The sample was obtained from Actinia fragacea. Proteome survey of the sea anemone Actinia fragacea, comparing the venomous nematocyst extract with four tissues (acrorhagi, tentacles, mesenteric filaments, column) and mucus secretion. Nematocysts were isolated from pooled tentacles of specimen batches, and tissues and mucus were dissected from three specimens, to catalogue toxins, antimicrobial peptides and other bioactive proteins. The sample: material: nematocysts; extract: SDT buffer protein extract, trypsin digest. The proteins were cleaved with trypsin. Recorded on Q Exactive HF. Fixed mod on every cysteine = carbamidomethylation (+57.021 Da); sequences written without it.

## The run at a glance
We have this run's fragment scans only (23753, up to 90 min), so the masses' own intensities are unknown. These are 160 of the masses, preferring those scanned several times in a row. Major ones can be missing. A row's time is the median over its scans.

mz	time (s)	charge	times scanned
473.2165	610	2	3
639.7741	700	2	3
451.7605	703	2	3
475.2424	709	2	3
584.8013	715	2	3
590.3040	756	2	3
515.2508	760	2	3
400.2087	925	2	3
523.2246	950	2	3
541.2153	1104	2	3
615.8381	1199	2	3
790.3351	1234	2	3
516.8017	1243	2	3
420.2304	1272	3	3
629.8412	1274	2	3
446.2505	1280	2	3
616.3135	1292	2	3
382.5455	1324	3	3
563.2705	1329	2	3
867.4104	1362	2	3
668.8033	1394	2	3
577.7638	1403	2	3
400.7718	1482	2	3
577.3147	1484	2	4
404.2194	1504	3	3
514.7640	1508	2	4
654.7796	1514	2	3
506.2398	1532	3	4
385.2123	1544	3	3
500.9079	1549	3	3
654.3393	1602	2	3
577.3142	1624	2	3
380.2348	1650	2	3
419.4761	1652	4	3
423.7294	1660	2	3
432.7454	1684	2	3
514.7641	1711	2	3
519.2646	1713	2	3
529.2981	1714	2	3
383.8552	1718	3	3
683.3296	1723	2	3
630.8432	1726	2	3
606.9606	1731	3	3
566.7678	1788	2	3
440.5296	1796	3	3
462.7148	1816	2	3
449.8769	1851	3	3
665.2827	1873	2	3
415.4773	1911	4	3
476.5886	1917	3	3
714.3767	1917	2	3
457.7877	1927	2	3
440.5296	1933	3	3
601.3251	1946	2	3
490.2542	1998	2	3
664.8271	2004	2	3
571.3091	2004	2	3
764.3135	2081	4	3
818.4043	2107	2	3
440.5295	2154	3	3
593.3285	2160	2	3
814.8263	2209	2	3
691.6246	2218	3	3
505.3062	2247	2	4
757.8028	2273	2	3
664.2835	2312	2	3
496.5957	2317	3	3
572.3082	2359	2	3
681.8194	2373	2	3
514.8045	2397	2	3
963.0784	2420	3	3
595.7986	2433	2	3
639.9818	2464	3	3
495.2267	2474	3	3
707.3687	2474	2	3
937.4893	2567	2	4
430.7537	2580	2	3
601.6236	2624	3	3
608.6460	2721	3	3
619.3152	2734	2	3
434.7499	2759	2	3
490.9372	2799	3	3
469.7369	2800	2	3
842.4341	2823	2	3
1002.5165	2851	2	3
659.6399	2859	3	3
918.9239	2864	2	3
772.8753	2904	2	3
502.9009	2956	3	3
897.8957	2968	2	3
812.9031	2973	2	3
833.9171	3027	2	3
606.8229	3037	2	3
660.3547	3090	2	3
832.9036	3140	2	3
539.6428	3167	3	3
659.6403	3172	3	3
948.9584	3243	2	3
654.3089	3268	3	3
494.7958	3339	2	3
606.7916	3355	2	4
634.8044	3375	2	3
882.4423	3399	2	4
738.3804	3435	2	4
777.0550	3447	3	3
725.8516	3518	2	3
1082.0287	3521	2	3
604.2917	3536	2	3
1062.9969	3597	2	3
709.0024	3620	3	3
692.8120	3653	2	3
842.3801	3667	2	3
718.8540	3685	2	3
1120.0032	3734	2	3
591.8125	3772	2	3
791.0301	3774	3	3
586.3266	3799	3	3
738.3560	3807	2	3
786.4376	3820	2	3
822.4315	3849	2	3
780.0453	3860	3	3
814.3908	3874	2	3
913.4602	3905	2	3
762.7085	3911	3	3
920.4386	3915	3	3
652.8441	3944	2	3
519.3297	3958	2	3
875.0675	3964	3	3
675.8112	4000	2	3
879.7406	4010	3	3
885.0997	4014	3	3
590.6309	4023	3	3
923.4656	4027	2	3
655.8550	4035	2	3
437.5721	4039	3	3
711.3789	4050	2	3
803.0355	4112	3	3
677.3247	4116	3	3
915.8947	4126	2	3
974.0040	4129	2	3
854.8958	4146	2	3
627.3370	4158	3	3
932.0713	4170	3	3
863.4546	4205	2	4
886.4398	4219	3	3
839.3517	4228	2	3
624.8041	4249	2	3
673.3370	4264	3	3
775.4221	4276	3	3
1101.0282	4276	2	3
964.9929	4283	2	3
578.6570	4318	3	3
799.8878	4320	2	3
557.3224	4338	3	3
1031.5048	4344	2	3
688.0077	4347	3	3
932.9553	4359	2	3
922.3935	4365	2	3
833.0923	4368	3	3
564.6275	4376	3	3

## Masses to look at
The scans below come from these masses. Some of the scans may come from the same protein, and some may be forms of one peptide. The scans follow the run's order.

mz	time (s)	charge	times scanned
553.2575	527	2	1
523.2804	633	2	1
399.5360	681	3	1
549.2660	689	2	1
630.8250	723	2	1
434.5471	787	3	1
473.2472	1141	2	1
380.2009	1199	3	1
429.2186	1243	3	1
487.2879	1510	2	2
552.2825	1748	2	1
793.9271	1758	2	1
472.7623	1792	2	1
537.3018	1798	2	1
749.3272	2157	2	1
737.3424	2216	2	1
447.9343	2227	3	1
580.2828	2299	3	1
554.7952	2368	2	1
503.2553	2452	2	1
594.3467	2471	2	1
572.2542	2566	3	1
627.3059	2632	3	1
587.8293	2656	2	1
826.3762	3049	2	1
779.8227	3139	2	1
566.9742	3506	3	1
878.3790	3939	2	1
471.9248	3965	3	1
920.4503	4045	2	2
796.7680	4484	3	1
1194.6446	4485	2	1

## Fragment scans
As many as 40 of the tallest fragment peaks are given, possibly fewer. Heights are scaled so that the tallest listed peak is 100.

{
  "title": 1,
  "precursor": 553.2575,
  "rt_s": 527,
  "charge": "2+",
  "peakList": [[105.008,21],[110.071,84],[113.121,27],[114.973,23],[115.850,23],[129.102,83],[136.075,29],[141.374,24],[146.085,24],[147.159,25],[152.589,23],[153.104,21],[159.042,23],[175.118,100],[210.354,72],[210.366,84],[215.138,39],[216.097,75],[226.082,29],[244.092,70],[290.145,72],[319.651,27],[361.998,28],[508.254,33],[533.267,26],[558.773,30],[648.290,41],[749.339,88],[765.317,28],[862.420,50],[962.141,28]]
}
Call: NEITDKDDR (99%)
Identified fragments: y1 at 175.118 | IT internal at 215.138 | a2 at 216.097 | b2-H2O at 226.082 | b2 at 244.092 | y2 at 290.145 | y4 at 533.267 | y5 at 648.290 | y6 at 749.339 | y7 at 862.420

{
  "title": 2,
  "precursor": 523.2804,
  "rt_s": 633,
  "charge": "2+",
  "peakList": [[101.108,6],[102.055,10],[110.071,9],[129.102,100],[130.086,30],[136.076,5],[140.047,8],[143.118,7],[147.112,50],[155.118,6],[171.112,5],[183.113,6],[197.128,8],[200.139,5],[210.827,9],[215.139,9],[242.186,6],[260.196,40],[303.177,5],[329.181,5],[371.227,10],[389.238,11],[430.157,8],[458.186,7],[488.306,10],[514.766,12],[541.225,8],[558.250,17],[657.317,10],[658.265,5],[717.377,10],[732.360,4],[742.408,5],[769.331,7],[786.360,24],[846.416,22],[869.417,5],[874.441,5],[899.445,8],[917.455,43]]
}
Call: KAENDVELK (99%)
Identified fragments: a1 at 101.108 | imm(E) at 102.055 | y1-H2O at 129.102 | y1-NH3 at 130.086 | y1 at 147.112 | b2-NH3 at 183.113 | b2 at 200.139 | y2-H2O at 242.186 | y2 at 260.196 | b3 at 329.181 | y3-H2O at 371.227 | y3 at 389.238 | AEND internal at 430.157 | ENDV internal at 458.186 | y4 at 488.306 | precursor-NH3++ at 514.766 | b5-NH3 at 541.225 | b5 at 558.250 | b6 at 657.317 | y6 at 717.377 | b7-NH3 at 769.331 | b7 at 786.360 | y7 at 846.416 | b8 at 899.445 | y8 at 917.455

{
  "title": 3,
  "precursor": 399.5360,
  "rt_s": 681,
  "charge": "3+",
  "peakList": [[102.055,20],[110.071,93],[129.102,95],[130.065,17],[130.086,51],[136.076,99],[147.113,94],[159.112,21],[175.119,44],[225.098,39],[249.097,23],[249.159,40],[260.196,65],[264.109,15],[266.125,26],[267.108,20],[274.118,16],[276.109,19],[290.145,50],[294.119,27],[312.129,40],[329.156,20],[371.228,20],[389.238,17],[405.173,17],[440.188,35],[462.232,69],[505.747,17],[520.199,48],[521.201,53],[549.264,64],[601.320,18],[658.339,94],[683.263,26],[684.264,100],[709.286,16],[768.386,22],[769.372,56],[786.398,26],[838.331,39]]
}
Call: VSSHQGPDELK (99%)
Identified fragments: imm(E) at 102.055 | imm(H) at 110.071 | y1-H2O at 129.102 | y1-NH3 at 130.086 | y1 at 147.113 | a2 at 159.112 | SH internal at 225.098 | y2 at 260.196 | HQ internal at 266.125 | SSH-H2O internal at 294.119 | SSH internal at 312.129 | y3-H2O at 371.228 | y3 at 389.238 | SSHQ internal at 440.188 | y8++ at 462.232 | y9++ at 505.747 | y10++ at 549.264 | y5 at 601.320 | y6 at 658.339 | y7-H2O at 768.386 | y7-NH3 at 769.372 | y7 at 786.398

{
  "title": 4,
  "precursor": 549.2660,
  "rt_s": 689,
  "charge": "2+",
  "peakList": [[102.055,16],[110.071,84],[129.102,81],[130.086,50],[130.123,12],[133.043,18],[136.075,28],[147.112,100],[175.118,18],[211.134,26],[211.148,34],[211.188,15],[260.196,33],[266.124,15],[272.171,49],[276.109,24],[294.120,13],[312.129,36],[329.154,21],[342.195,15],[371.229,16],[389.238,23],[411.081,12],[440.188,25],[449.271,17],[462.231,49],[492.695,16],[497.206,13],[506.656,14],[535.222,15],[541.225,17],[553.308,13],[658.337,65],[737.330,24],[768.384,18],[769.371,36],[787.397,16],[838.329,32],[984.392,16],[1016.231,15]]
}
Against scan 3, the neutral mass is about 99.07 Da lighter. Shared peaks include scan 3's y1, y2, y3, y6 and y8++.
Call: SSHQGPDELK (99%)
Identified fragments: imm(E) at 102.055 | imm(H) at 110.071 | y1-H2O at 129.102 | y1-NH3 at 130.086 | y1 at 147.112 | y2 at 260.196 | HQ internal at 266.124 | b3-H2O at 294.120 | b3 at 312.129 | y3-H2O at 371.229 | y3 at 389.238 | b4 at 440.188 | y8++ at 462.231 | b5 at 497.206 | y6 at 658.337 | y7-H2O at 768.384 | y7-NH3 at 769.371 | b8 at 838.329

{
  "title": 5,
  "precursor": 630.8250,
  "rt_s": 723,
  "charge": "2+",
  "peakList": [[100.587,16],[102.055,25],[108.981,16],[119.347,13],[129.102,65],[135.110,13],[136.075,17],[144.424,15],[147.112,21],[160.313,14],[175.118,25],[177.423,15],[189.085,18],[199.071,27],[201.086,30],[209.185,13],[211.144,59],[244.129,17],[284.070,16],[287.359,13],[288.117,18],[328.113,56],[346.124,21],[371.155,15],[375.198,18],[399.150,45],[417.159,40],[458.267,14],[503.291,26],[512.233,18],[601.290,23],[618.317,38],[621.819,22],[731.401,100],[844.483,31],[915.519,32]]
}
Call: ESEAIIDKNNK (99%)
Identified fragments: a1 at 102.055 | y1-H2O at 129.102 | y1 at 147.112 | a2 at 189.085 | b2-H2O at 199.071 | EA internal at 201.086 | y2-NH3 at 244.129 | SEA internal at 288.117 | b3-H2O at 328.113 | b3 at 346.124 | y3 at 375.198 | b4-H2O at 399.150 | b4 at 417.159 | y8++ at 458.267 | y4 at 503.291 | b5-H2O at 512.233 | y5-NH3 at 601.290 | y5 at 618.317 | precursor-H2O++ at 621.819 | y6 at 731.401 | y7 at 844.483 | y8 at 915.519

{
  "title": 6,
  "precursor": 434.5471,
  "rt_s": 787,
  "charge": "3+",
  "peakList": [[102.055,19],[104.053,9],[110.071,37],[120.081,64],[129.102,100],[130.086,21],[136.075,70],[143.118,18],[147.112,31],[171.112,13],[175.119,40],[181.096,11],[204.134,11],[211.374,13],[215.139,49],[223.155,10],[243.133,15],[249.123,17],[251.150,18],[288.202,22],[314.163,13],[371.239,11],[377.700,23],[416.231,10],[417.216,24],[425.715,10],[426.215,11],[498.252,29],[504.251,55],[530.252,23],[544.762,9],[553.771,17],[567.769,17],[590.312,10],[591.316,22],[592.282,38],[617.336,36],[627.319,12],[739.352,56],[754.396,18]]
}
Call: LETGM[+15.9949]HLSQNR (99%)
Identified fragments: imm(E) at 102.055 | imm(M) at 104.053 | imm(H) at 110.071 | y1 at 175.119 | a2 at 215.139 | b2 at 243.133 | y6++ at 377.700 | y3 at 417.216 | y9-CH4SO++ at 498.252 | y4 at 504.251 | y9++ at 530.252 | y5 at 617.336 | y6 at 754.396

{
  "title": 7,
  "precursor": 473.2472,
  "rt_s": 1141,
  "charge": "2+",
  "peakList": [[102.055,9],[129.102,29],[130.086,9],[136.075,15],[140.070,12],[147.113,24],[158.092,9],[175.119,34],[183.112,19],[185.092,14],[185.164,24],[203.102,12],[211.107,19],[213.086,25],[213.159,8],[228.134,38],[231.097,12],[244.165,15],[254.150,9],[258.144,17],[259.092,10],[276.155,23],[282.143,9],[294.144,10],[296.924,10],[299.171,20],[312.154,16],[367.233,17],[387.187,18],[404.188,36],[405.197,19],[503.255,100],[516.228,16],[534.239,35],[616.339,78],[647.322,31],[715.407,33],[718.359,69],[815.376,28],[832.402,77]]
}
Call: INALEEEK (99%)
Identified fragments: imm(E) at 102.055 | y1-H2O at 129.102 | y1-NH3 at 130.086 | y1 at 147.113 | b2-NH3 at 211.107 | b2 at 228.134 | EE-CO internal at 231.097 | y2-H2O at 258.144 | EE internal at 259.092 | y2 at 276.155 | b3-NH3 at 282.143 | b3 at 299.171 | y3-H2O at 387.187 | y3 at 405.197 | y4-H2O at 516.228 | y4 at 534.239 | y5 at 647.322 | y6 at 718.359 | y7-NH3 at 815.376 | y7 at 832.402

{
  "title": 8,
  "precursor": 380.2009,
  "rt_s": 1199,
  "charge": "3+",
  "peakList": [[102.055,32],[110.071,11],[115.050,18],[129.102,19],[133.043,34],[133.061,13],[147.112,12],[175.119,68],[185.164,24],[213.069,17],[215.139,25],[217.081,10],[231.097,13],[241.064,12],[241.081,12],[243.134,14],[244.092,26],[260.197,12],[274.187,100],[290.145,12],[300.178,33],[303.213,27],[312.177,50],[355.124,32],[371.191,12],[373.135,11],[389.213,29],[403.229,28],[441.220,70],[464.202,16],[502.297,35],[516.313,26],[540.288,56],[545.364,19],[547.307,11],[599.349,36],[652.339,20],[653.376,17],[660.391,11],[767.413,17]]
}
Call: IEENLVEHR (99%)
Identified fragments: imm(E) at 102.055 | imm(H) at 110.071 | y1 at 175.119 | a2 at 215.139 | b2 at 243.134 | y2 at 312.177 | EEN-H2O internal at 355.124 | EEN internal at 373.135 | y3 at 441.220 | y4 at 540.288 | y5 at 653.376 | y6 at 767.413

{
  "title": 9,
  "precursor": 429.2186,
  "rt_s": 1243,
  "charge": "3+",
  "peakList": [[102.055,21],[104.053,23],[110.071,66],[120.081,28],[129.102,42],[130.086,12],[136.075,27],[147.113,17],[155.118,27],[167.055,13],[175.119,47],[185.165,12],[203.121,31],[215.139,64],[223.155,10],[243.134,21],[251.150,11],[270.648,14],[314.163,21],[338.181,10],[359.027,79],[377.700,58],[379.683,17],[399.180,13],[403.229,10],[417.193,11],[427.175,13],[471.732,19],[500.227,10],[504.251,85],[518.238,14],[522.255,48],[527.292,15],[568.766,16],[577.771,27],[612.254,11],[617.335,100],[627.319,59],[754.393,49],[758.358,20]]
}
Compared with scan 6, the neutral mass is about 15.99 Da lighter. Shared peaks include that scan's b2, y1, y4, y5, y6 and y6++. Shifted by that mass, divided by the ion's charge: scan 6's y9++ to 522.255.
Call: LETGMHLSQNR (90%)
Identified fragments: imm(E) at 102.055 | imm(M) at 104.053 | imm(H) at 110.071 | y1 at 175.119 | a2 at 215.139 | HL-CO internal at 223.155 | b2 at 243.134 | HL internal at 251.150 | HLS internal at 338.181 | y6++ at 377.700 | TGMH internal at 427.175 | y8++ at 471.732 | y4 at 504.251 | y9++ at 522.255 | y10-H2O++ at 577.771 | y5 at 617.335 | y6 at 754.393

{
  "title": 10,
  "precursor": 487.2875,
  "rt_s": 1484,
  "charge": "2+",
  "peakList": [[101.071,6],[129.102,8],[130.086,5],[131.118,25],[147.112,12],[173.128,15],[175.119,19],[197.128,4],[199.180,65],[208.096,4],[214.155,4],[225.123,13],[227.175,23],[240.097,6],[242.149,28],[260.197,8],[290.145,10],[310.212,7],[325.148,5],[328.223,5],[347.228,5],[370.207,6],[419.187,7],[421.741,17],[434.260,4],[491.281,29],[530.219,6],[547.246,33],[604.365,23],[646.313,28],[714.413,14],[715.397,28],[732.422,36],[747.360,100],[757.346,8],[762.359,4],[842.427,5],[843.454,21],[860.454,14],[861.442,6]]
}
Call: IQQLGSSLK (99%)
Identified fragments: imm(Q) at 101.071 | y1-H2O at 129.102 | y1-NH3 at 130.086 | y1 at 147.112 | a2 at 214.155 | b2-NH3 at 225.123 | b2 at 242.149 | y2 at 260.197 | y3 at 347.228 | b3 at 370.207 | y8-H2O++ at 421.741 | y4 at 434.260 | y5 at 491.281 | y6 at 604.365 | y7-H2O at 714.413 | y7-NH3 at 715.397 | y7 at 732.422 | y8-NH3 at 843.454
Probable second peptide in the scan: LLTVQEDR, 2+, precursor 487.27. Ions: y1 at 175.119 | b2 at 227.175 | y2 at 290.145 | b3 at 328.223 | y3 at 419.187 | y4 at 547.246 | y5 at 646.313 | y6 at 747.360

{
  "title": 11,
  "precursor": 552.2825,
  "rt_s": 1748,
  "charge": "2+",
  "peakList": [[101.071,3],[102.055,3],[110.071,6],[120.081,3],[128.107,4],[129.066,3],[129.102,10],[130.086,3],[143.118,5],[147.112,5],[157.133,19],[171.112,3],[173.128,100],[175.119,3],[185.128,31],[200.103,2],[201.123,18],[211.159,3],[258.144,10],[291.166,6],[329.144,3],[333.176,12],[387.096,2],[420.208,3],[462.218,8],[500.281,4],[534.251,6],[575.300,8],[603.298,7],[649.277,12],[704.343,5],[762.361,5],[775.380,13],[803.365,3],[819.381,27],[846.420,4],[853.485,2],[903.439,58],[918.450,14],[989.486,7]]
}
Call: SIGAAELEGEK (99%)
Identified fragments: GA-CO internal at 101.071 | imm(E) at 102.055 | GA internal at 129.066 | y1-H2O at 129.102 | y1-NH3 at 130.086 | IG-CO internal at 143.118 | y1 at 147.112 | IG internal at 171.112 | a2 at 173.128 | GAA internal at 200.103 | b2 at 201.123 | b3 at 258.144 | GAAE internal at 329.144 | y3 at 333.176 | y4 at 462.218 | y5 at 575.300 | y6 at 704.343 | y7 at 775.380 | y8 at 846.420 | y9 at 903.439
Probable second peptide in the scan: IAVGIDNESGK, 2+, precursor 551.79. Ions: b2 at 185.128 | y3 at 291.166 | y4 at 420.208 | y5 at 534.251 | y6 at 649.277 | y7 at 762.361 | y8 at 819.381 | y9 at 918.450 | y10 at 989.486

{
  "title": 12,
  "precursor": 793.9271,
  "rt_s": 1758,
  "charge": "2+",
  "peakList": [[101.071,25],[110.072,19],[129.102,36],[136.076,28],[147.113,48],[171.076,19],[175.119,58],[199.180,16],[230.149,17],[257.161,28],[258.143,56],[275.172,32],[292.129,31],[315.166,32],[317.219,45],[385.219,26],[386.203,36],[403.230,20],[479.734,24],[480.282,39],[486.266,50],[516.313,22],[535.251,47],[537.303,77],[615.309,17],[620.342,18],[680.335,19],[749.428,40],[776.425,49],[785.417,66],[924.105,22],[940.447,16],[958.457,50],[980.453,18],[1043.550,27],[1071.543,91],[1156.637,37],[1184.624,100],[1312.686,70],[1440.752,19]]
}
Call: RLTDEQNTLLQQK (99%)
Identified fragments: imm(Q) at 101.071 | y1-H2O at 129.102 | y1 at 147.113 | y2-H2O at 257.161 | y2-NH3 at 258.143 | y2 at 275.172 | y3-H2O at 385.219 | y3-NH3 at 386.203 | y3 at 403.230 | b8++ at 479.734 | b4 at 486.266 | y4 at 516.313 | b5 at 615.309 | precursor-NH3++ at 785.417 | b8-H2O at 940.447 | b8 at 958.457 | a9 at 1043.550 | b9 at 1071.543 | a10 at 1156.637 | b10 at 1184.624 | b11 at 1312.686 | b12 at 1440.752

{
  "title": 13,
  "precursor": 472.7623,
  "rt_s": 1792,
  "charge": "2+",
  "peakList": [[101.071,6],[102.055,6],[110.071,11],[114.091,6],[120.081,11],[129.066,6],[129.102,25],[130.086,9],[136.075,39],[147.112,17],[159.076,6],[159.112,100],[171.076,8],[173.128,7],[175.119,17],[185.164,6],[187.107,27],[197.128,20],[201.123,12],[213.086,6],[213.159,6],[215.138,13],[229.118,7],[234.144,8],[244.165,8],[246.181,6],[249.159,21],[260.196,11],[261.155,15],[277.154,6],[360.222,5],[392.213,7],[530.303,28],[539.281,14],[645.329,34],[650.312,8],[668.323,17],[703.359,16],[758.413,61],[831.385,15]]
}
Call: SVLDNQLR (98%)
Identified fragments: imm(Q) at 101.071 | a2 at 159.112 | y1 at 175.119 | VL-CO internal at 185.164 | b2 at 187.107 | LD-CO internal at 201.123 | VL internal at 213.159 | LD internal at 229.118 | y4 at 530.303 | y5 at 645.329 | y6 at 758.413
Probable second peptide in the scan: IYEFGTSK, 2+, precursor 472.74. Ions: y1 at 147.112 | y2 at 234.144 | b2 at 277.154 | y4 at 392.213 | y5 at 539.281 | y6 at 668.323 | y7 at 831.385

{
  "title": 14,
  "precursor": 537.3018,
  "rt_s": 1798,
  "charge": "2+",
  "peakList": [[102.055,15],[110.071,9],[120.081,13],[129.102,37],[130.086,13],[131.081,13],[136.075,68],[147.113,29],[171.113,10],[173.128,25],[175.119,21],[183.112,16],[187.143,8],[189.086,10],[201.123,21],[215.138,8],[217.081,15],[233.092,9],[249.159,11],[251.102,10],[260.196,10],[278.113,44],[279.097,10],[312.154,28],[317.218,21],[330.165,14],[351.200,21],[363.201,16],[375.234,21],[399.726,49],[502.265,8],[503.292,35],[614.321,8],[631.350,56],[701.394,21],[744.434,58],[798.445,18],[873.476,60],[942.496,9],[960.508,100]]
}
Call: ISELQQSLR (99%)
Identified fragments: imm(E) at 102.055 | a2 at 173.128 | y1 at 175.119 | b2-H2O at 183.112 | SE-CO internal at 189.086 | b2 at 201.123 | SE internal at 217.081 | b3-H2O at 312.154 | b3 at 330.165 | y3 at 375.234 | y4 at 503.292 | y5-NH3 at 614.321 | y5 at 631.350 | y6 at 744.434 | y7 at 873.476 | y8-H2O at 942.496 | y8 at 960.508

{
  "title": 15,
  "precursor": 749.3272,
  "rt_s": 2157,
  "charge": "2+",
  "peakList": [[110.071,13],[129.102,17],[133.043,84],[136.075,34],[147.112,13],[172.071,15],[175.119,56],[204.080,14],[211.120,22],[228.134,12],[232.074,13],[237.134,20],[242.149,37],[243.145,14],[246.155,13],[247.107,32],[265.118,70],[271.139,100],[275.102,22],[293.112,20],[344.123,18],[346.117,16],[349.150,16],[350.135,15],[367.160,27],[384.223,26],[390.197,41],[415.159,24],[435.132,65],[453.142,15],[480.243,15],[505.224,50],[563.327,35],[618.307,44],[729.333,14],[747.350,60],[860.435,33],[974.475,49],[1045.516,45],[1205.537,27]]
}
Call: EYCANLEIDNEK (99%)
Identified fragments: y1-H2O at 129.102 | imm(C(cam)) at 133.043 | imm(Y) at 136.075 | y1 at 147.112 | CA-CO internal at 204.080 | NL internal at 228.134 | CA internal at 232.074 | a2 at 265.118 | b2-H2O at 275.102 | b2 at 293.112 | CAN internal at 346.117 | y3 at 390.197 | b3-H2O at 435.132 | b3 at 453.142 | y4 at 505.224 | y5 at 618.307 | y6-H2O at 729.333 | y6 at 747.350 | y7 at 860.435 | y8 at 974.475 | y9 at 1045.516 | y10 at 1205.537

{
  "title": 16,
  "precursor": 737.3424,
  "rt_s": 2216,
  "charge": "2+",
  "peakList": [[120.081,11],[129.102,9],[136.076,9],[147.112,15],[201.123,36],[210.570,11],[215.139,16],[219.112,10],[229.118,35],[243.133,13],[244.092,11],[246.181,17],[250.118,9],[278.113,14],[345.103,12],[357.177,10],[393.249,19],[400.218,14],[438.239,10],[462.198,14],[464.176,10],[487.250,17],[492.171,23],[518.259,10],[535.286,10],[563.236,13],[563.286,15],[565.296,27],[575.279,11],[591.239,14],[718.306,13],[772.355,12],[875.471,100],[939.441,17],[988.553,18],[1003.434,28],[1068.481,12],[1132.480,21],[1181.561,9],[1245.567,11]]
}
Call: EVIEGDLSSM[+15.9949]SYK (90%)
Identified fragments: y1-H2O at 129.102 | imm(Y) at 136.076 | y1 at 147.112 | a2 at 201.123 | b2 at 229.118 | y6 at 718.306 | y9-CH4SO at 939.441 | y9 at 1003.434 | y10-CH4SO at 1068.481 | y10 at 1132.480 | y11-CH4SO at 1181.561 | y11 at 1245.567

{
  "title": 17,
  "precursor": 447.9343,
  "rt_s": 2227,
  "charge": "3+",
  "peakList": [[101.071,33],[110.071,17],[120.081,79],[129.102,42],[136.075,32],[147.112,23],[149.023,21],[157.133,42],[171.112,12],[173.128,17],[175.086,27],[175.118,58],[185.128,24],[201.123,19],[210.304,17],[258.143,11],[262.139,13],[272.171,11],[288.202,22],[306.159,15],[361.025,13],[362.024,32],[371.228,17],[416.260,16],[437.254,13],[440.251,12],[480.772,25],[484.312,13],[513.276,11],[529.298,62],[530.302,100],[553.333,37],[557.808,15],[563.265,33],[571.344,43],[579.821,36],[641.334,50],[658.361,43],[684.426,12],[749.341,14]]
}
Call: KEILSLQNQLR (99%)
Identified fragments: imm(Q) at 101.071 | y1 at 175.118 | b2 at 258.143 | y2 at 288.202 | b3 at 371.228 | y3 at 416.260 | b4 at 484.312 | y4-NH3 at 513.276 | y4 at 530.302 | b5-H2O at 553.333 | b5 at 571.344 | y5-NH3 at 641.334 | y5 at 658.361 | b6 at 684.426

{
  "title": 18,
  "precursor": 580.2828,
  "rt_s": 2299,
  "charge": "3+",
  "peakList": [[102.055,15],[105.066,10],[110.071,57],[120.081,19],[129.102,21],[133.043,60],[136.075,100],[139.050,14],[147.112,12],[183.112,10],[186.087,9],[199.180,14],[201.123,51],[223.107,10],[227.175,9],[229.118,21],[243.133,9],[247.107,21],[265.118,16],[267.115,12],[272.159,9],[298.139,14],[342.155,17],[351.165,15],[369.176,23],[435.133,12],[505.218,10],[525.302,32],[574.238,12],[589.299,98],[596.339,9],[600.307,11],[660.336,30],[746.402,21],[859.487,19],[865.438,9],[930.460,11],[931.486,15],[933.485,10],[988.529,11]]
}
Relative to scan 15, the neutral mass is about 241.19 Da heavier. Recurring here: that scan's y1. Shifted by that mass: that scan's y4 to 746.402 (y6 here), y5 to 859.487 (y7 here), y6 to 988.529 (y8 here).
Call: EYCANLEIDNEKLK (90%)
Identified fragments: a1 at 102.055 | y1-H2O at 129.102 | imm(C(cam)) at 133.043 | imm(Y) at 136.075 | y1 at 147.112 | a2 at 265.118 | b3-H2O at 435.133 | y6 at 746.402 | y7 at 859.487 | y8 at 988.529

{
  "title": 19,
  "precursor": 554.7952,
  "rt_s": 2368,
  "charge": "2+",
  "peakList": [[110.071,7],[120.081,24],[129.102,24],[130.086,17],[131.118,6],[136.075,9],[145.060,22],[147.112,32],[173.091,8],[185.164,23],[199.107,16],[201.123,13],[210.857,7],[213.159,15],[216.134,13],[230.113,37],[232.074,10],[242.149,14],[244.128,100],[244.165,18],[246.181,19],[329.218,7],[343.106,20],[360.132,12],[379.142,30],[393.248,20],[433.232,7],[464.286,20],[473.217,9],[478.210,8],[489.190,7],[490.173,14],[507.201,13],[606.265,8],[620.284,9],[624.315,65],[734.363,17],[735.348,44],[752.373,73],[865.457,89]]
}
Call: SGVIQCAFVK (99%)
Identified fragments: imm(F) at 120.081 | y1-H2O at 129.102 | y1-NH3 at 130.086 | b2 at 145.060 | y1 at 147.112 | VI-CO internal at 185.164 | VI internal at 213.159 | a3 at 216.134 | CA internal at 232.074 | IQ internal at 242.149 | b3 at 244.128 | y2 at 246.181 | QCA internal at 360.132 | CAF internal at 379.142 | y3 at 393.248 | y7++ at 433.232 | y4 at 464.286 | IQCA internal at 473.217 | CAFV internal at 478.210 | QCAF internal at 507.201 | y5 at 624.315 | y6-NH3 at 735.348 | y6 at 752.373 | y7 at 865.457

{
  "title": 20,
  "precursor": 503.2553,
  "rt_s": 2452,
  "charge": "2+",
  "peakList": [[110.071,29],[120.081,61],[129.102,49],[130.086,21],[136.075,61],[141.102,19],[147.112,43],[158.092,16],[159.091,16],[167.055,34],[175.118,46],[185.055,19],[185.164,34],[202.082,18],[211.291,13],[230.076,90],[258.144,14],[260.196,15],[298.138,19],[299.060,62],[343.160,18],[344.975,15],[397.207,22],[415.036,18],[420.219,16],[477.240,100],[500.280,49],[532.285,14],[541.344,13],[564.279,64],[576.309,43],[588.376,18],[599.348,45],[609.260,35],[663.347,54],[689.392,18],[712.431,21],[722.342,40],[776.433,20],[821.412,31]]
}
Call: DNLVEM[+15.9949]LR (99%)
Identified fragments: y1-NH3 at 158.092 | y1 at 175.118 | a2 at 202.082 | b2 at 230.076 | b3 at 343.160 | y4-CH4SO at 500.280 | y4 at 564.279 | y5-CH4SO at 599.348 | y5 at 663.347 | y6-CH4SO at 712.431 | y6 at 776.433
Probable second peptide in the scan: NEIHDIVLVGGSTR, 3+, precursor 503.94. Ions: y4 at 420.219 | y5 at 477.240 | y6 at 576.309 | b5 at 609.260 | y7 at 689.392 | b6 at 722.342 | b7 at 821.412

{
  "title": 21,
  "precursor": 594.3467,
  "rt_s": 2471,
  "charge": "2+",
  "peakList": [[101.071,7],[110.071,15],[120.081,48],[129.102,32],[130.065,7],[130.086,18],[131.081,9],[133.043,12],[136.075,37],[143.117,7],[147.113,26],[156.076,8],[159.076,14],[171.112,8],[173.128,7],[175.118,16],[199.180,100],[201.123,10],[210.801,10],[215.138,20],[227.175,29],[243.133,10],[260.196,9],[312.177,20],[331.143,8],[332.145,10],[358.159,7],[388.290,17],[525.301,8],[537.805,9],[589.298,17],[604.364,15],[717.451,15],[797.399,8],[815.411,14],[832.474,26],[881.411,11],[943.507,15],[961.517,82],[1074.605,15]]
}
Call: IIEDLTDKLK (99%)
Identified fragments: y1-H2O at 129.102 | y1-NH3 at 130.086 | y1 at 147.113 | a2 at 199.180 | LT internal at 215.138 | b2 at 227.175 | IE internal at 243.133 | y2 at 260.196 | IED internal at 358.159 | y3 at 388.290 | y9++ at 537.805 | y5 at 604.364 | y6 at 717.451 | y7 at 832.474 | y8-H2O at 943.507 | y8 at 961.517 | y9 at 1074.605

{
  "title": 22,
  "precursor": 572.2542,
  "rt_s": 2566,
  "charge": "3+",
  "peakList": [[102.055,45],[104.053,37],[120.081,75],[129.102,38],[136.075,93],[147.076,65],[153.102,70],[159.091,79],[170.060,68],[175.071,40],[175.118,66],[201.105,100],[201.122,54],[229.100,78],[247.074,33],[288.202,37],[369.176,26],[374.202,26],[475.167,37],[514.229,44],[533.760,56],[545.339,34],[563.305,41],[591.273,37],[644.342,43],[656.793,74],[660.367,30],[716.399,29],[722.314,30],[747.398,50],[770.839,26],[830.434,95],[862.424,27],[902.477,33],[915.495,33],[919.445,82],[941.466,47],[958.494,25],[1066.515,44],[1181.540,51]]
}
Call: SSPMMDFGDSDEIKR (99%)
Identified fragments: imm(E) at 102.055 | imm(M) at 104.053 | imm(F) at 120.081 | a2 at 147.076 | b2 at 175.071 | y1 at 175.118 | PM-CO internal at 201.105 | PM internal at 229.100 | MD internal at 247.074 | y6++ at 374.202 | PMMD internal at 475.167 | y13+++ at 514.229 | y9++ at 533.760 | y4 at 545.339 | y10++ at 591.273 | y11++ at 656.793 | y5 at 660.367 | y12++ at 722.314 | y6 at 747.398 | y13++ at 770.839 | y7 at 862.424 | y8 at 919.445 | y9 at 1066.515 | y10 at 1181.540

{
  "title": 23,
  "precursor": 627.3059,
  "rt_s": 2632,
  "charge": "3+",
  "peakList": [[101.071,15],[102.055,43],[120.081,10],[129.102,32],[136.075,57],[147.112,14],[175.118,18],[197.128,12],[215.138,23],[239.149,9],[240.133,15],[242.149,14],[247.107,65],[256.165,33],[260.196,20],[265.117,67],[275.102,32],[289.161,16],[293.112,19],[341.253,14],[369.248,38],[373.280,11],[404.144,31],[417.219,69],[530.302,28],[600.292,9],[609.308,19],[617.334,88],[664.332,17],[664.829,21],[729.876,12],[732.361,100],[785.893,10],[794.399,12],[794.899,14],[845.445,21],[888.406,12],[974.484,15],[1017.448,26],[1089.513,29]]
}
Call: no peptide assigned

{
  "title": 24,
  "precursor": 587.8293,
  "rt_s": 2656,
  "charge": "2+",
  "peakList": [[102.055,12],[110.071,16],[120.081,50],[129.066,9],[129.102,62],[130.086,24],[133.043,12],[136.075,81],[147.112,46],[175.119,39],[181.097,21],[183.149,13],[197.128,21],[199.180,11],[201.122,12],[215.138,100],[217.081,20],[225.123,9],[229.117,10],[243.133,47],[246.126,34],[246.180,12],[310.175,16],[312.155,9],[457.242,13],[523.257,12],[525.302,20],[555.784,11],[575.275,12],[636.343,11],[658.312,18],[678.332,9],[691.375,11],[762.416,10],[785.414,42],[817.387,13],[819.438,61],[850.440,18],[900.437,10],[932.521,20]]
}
Call: ELIGANTMVVK (99%)
Identified fragments: a1 at 102.055 | y1-H2O at 129.102 | y1-NH3 at 130.086 | y1 at 147.112 | a2 at 215.138 | b2-H2O at 225.123 | b2 at 243.133 | y2 at 246.180 | y6 at 691.375 | y7 at 762.416 | y8 at 819.438 | y9 at 932.521

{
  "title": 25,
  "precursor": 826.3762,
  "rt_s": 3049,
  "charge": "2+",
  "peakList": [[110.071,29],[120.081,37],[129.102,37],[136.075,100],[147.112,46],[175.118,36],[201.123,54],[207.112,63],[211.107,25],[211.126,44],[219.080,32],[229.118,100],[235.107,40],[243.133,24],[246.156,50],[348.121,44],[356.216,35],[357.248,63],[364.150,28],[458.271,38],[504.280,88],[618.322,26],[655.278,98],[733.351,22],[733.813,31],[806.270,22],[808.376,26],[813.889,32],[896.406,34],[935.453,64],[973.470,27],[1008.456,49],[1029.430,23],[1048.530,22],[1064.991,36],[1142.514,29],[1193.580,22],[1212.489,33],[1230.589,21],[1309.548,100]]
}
Call: EVIPGCFDDNPPYK selected as M+1 (99%)
Identified fragments: imm(F) at 120.081 | y1-H2O at 129.102 | imm(Y) at 136.075 | y1 at 147.112 | a2 at 201.123 | b2-H2O at 211.107 | b2 at 229.118 | y4 at 504.280 | y5 at 618.322 | y11++ at 655.278 | y6 at 733.351 | y10 at 1212.489 | y11 at 1309.548

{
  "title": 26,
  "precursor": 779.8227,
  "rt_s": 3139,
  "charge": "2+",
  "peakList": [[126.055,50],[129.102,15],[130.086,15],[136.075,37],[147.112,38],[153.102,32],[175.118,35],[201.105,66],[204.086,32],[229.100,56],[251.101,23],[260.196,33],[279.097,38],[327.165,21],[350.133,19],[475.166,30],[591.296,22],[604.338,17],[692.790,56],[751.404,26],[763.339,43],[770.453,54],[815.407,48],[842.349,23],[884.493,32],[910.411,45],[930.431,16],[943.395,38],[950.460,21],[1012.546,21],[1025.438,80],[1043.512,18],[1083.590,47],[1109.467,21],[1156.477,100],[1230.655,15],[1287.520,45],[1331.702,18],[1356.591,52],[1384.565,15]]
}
Compared with scan 22, the neutral mass is about 156.11 Da lighter. Moved by the same mass, divided by the ion's charge: scan 22's y6 to 591.296 (y5 here), y8 to 763.339 (y7 here), y9 to 910.411 (y8 here), y10 to 1025.438 (y9 here), y13++ to 692.790 (y12++ here).
Call: SSPMMDFGDSDEIK (99%)
Identified fragments: y1-H2O at 129.102 | y1-NH3 at 130.086 | y1 at 147.112 | y2 at 260.196 | PMMD internal at 475.166 | y5 at 591.296 | y12++ at 692.790 | y7 at 763.339 | y8 at 910.411 | y9 at 1025.438 | y10 at 1156.477 | y11 at 1287.520 | y12 at 1384.565

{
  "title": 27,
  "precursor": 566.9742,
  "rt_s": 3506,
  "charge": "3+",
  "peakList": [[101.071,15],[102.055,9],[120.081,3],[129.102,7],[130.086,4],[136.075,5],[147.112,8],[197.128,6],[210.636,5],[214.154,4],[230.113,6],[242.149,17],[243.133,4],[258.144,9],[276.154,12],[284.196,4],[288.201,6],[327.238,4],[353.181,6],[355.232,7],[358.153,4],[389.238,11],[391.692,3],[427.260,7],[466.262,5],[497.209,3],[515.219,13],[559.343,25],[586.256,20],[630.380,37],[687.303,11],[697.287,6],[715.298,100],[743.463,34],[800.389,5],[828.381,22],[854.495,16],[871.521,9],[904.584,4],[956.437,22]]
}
Call: ERNDAEIQLAGLLEK (99%)
Identified fragments: imm(Q) at 101.071 | a1 at 102.055 | y1-H2O at 129.102 | y1-NH3 at 130.086 | y1 at 147.112 | IQ-CO internal at 214.154 | IQ internal at 242.149 | EI internal at 243.133 | y2-H2O at 258.144 | y2 at 276.154 | GLL internal at 284.196 | IQL internal at 355.232 | b6++ at 358.153 | y3 at 389.238 | y8-H2O++ at 427.260 | b4-H2O at 497.209 | b4 at 515.219 | y5 at 559.343 | b5 at 586.256 | y6 at 630.380 | a6 at 687.303 | b6-H2O at 697.287 | b6 at 715.298 | y7 at 743.463 | a7 at 800.389 | b7 at 828.381 | y8-NH3 at 854.495 | y8 at 871.521 | b8 at 956.437

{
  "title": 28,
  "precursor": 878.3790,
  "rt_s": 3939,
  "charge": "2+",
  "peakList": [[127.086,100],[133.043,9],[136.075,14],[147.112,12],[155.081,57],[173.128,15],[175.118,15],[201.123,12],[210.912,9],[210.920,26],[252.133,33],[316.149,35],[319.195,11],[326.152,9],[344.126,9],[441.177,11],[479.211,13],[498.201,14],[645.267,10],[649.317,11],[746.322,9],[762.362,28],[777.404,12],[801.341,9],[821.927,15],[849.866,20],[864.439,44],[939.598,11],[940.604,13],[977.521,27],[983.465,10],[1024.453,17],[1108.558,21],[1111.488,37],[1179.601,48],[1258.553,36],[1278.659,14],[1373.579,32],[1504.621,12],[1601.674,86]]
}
Call: GPPMDFSFDSEELER (99%)
Identified fragments: a2 at 127.086 | b2 at 155.081 | y1 at 175.118 | b3 at 252.133 | PPM internal at 326.152 | PMD internal at 344.126 | PPMD internal at 441.177 | b5 at 498.201 | b6 at 645.267 | y6 at 762.362 | y13++ at 801.341 | y14++ at 849.866 | y8 at 1024.453 | y9 at 1111.488 | y10 at 1258.553 | y11 at 1373.579 | y12 at 1504.621 | y13 at 1601.674

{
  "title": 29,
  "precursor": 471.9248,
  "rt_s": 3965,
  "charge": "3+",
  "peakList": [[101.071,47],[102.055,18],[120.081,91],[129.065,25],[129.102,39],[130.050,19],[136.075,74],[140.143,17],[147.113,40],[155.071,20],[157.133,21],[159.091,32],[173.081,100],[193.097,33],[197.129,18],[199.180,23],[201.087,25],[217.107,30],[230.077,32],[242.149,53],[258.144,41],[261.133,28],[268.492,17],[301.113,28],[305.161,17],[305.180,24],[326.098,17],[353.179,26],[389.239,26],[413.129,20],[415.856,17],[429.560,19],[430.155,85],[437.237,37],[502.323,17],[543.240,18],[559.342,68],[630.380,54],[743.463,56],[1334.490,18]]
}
Compared with scan 27, this peptide measures about 285.15 Da lighter. The peaks in common include scan 27's y1, y3, y5, y6 and y7. Shifted by that mass: scan 27's b4 to 230.077 (b2 here), b5 to 301.113 (b3 here), b6 to 430.155 (b4 here), b7 to 543.240 (b5 here).
Call: NDAEIQLAGLLEK (99%)
Identified fragments: imm(Q) at 101.071 | imm(E) at 102.055 | y1-H2O at 129.102 | y1 at 147.113 | b2 at 230.077 | LAG internal at 242.149 | y2-H2O at 258.144 | b3 at 301.113 | y3 at 389.239 | b4-NH3 at 413.129 | b4 at 430.155 | y4 at 502.323 | b5 at 543.240 | y5 at 559.342 | y6 at 630.380 | y7 at 743.463

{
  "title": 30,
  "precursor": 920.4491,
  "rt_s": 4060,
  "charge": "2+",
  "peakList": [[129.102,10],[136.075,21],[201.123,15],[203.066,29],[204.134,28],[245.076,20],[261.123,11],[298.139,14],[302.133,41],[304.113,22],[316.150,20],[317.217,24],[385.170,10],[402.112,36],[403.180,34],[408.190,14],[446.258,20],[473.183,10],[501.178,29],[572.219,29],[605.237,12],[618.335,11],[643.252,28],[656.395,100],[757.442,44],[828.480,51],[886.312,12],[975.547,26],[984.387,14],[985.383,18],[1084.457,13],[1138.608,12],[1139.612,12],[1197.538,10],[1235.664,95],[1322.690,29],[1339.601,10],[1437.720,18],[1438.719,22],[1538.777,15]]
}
Call: unassigned

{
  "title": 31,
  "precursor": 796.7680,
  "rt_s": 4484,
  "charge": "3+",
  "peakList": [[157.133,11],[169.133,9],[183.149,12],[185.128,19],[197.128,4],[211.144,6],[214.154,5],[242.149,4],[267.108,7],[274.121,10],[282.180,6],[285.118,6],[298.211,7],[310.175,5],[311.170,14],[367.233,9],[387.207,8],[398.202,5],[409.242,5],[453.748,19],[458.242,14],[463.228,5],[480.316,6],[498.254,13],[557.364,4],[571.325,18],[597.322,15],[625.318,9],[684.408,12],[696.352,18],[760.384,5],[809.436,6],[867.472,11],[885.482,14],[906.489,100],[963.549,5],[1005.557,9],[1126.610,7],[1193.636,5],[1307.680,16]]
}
Call: AIICIISNPVNSTVPIASEVYK (99%)
Identified fragments: a2 at 157.133 | PV-CO internal at 169.133 | PI-CO internal at 183.149 | b2 at 185.128 | PV internal at 197.128 | PI internal at 211.144 | IC internal at 274.121 | PIA internal at 282.180 | b3 at 298.211 | y2 at 310.175 | NPV internal at 311.170 | IIC internal at 387.207 | SNPV internal at 398.202 | y3 at 409.242 | y8++ at 453.748 | b4 at 458.242 | PIASE internal at 498.254 | b5 at 571.325 | y11++ at 597.322 | y5 at 625.318 | b6 at 684.408 | y6 at 696.352 | y7 at 809.436 | b8-H2O at 867.472 | b8 at 885.482 | y8 at 906.489 | y9 at 1005.557 | y11 at 1193.636 | y12 at 1307.680

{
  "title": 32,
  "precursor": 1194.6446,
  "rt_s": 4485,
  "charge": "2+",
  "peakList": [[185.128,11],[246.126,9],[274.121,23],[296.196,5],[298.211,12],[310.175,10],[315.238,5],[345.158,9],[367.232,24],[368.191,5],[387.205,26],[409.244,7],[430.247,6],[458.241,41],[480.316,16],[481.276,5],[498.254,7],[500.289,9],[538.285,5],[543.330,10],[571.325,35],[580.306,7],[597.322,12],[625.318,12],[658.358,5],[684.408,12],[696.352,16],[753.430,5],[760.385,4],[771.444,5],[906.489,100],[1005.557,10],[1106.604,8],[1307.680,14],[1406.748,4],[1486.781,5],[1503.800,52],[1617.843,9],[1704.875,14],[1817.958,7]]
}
The same neutral mass as scan 31, in a different charge state and at about the same time. Shared peaks include scan 31's y2, y3, y5, y6, y8, y9, y11++ and y12.
Call: AIICIISNPVNSTVPIASEVYK (99%)
Identified fragments: b2 at 185.128 | IC-CO internal at 246.126 | IC internal at 274.121 | b3 at 298.211 | y2 at 310.175 | IIC internal at 387.205 | y3 at 409.244 | a4 at 430.247 | b4 at 458.241 | PIASE internal at 498.254 | IICI internal at 500.289 | y4 at 538.285 | a5 at 543.330 | b5 at 571.325 | y11++ at 597.322 | y5 at 625.318 | b6 at 684.408 | y6 at 696.352 | b7-H2O at 753.430 | b7 at 771.444 | y8 at 906.489 | y9 at 1005.557 | y10 at 1106.604 | y12 at 1307.680 | y13 at 1406.748 | y14-NH3 at 1486.781 | y14 at 1503.800 | y15 at 1617.843 | y16 at 1704.875 | y17 at 1817.958

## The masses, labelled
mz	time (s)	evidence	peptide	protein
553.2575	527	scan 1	NEITDKDDR	GRIP and coiled-coil domain-containing protein 2-like (A0A6P8IJG5)
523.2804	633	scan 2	KAENDVELK	GRIP and coiled-coil domain-containing protein 2-like (A0A6P8IJG5)
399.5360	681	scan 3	VSSHQGPDELK	Malate dehydrogenase (A0A6P8H4G2)
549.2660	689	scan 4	SSHQGPDELK	Malate dehydrogenase (A0A6P8H4G2)
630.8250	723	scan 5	ESEAIIDKNNK	GRIP and coiled-coil domain-containing protein 2-like (A0A6P8IJG5)
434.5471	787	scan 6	LETGM[+15.9949]HLSQNR	GRIP and coiled-coil domain-containing protein 2-like (A0A6P8IJG5)
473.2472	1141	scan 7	INALEEEK	GRIP and coiled-coil domain-containing protein 2-like (A0A6P8IJG5)
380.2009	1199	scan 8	IEENLVEHR	GRIP and coiled-coil domain-containing protein 2-like (A0A6P8IJG5)
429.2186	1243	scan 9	LETGMHLSQNR	GRIP and coiled-coil domain-containing protein 2-like (A0A6P8IJG5)
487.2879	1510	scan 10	IQQLGSSLK	GRIP and coiled-coil domain-containing protein 2-like (A0A6P8IJG5)
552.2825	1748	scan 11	SIGAAELEGEK	GRIP and coiled-coil domain-containing protein 2-like (A0A6P8IJG5)
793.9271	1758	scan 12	RLTDEQNTLLQQK	GRIP and coiled-coil domain-containing protein 2-like (A0A6P8IJG5)
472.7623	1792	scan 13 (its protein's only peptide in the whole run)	SVLDNQLR	Early endosome antigen 1-like (A0A6P8IUA8) (rests on one peptide)
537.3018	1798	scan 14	ISELQQSLR	GRIP and coiled-coil domain-containing protein 2-like (A0A6P8IJG5)
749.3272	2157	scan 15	EYCANLEIDNEK	GRIP and coiled-coil domain-containing protein 2-like (A0A6P8IJG5)
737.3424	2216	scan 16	EVIEGDLSSM[+15.9949]SYK	GRIP and coiled-coil domain-containing protein 2-like (A0A6P8IJG5)
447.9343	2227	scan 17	KEILSLQNQLR	GRIP and coiled-coil domain-containing protein 2-like (A0A6P8IJG5)
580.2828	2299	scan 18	EYCANLEIDNEKLK	GRIP and coiled-coil domain-containing protein 2-like (A0A6P8IJG5)
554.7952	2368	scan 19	SGVIQCAFVK	Malate dehydrogenase (A0A6P8H4G2)
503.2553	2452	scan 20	DNLVEM[+15.9949]LR	GRIP and coiled-coil domain-containing protein 2-like (A0A6P8IJG5)
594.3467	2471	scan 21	IIEDLTDKLK	GRIP and coiled-coil domain-containing protein 2-like (A0A6P8IJG5)
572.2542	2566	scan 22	SSPMMDFGDSDEIKR	GRIP and coiled-coil domain-containing protein 2-like (A0A6P8IJG5)
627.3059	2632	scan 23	unknown	-
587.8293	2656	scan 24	ELIGANTMVVK	GRIP and coiled-coil domain-containing protein 2-like (A0A6P8IJG5)
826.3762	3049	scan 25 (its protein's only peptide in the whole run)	EVIPGCFDDNPPYK selected as M+1	Sushi, von Willebrand factor type A, EGF and pentraxin domain-containing protein 1-like (A0A6P8IXJ0) (rests on one peptide)
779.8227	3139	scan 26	SSPMMDFGDSDEIK	GRIP and coiled-coil domain-containing protein 2-like (A0A6P8IJG5)
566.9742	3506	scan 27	ERNDAEIQLAGLLEK	GRIP and coiled-coil domain-containing protein 2-like (A0A6P8IJG5)
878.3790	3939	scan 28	GPPMDFSFDSEELER	GRIP and coiled-coil domain-containing protein 2-like (A0A6P8IJG5)
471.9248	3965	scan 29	NDAEIQLAGLLEK	GRIP and coiled-coil domain-containing protein 2-like (A0A6P8IJG5)
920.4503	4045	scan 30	unknown	-
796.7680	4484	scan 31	AIICIISNPVNSTVPIASEVYK	Malate dehydrogenase (A0A6P8H4G2)
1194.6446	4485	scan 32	AIICIISNPVNSTVPIASEVYK	Malate dehydrogenase (A0A6P8H4G2)

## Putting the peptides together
- Scans 1, 2, 5, 6, 7, 8, 9, 10, 11, 12, 14, 15, 16, 17, 18, 20, 21, 22, 24, 26, 27, 28 and 29: 22 peptides of GRIP and coiled-coil domain-containing protein 2-like (LOC116301995, A0A6P8IJG5, Actinia tenebrosa). These scans cover residues 180-190, 230-238, 312-326, 374-384, 514-526, 627-635, 652-666, 724-732, 916-928, 977-986, 1192-1200, 1402-1416, 1430-1440, 1455-1465, 1567-1574, 1589-1599, 1617-1630, 1633-1641 and 1816-1823 of its 2836 residues.
- Scans 3, 4, 19, 31 and 32: 4 peptides of Malate dehydrogenase (LOC116287870, A0A6P8H4G2, Actinia tenebrosa). These scans cover residues 82-92, 140-161 and 275-284 of its 341 residues.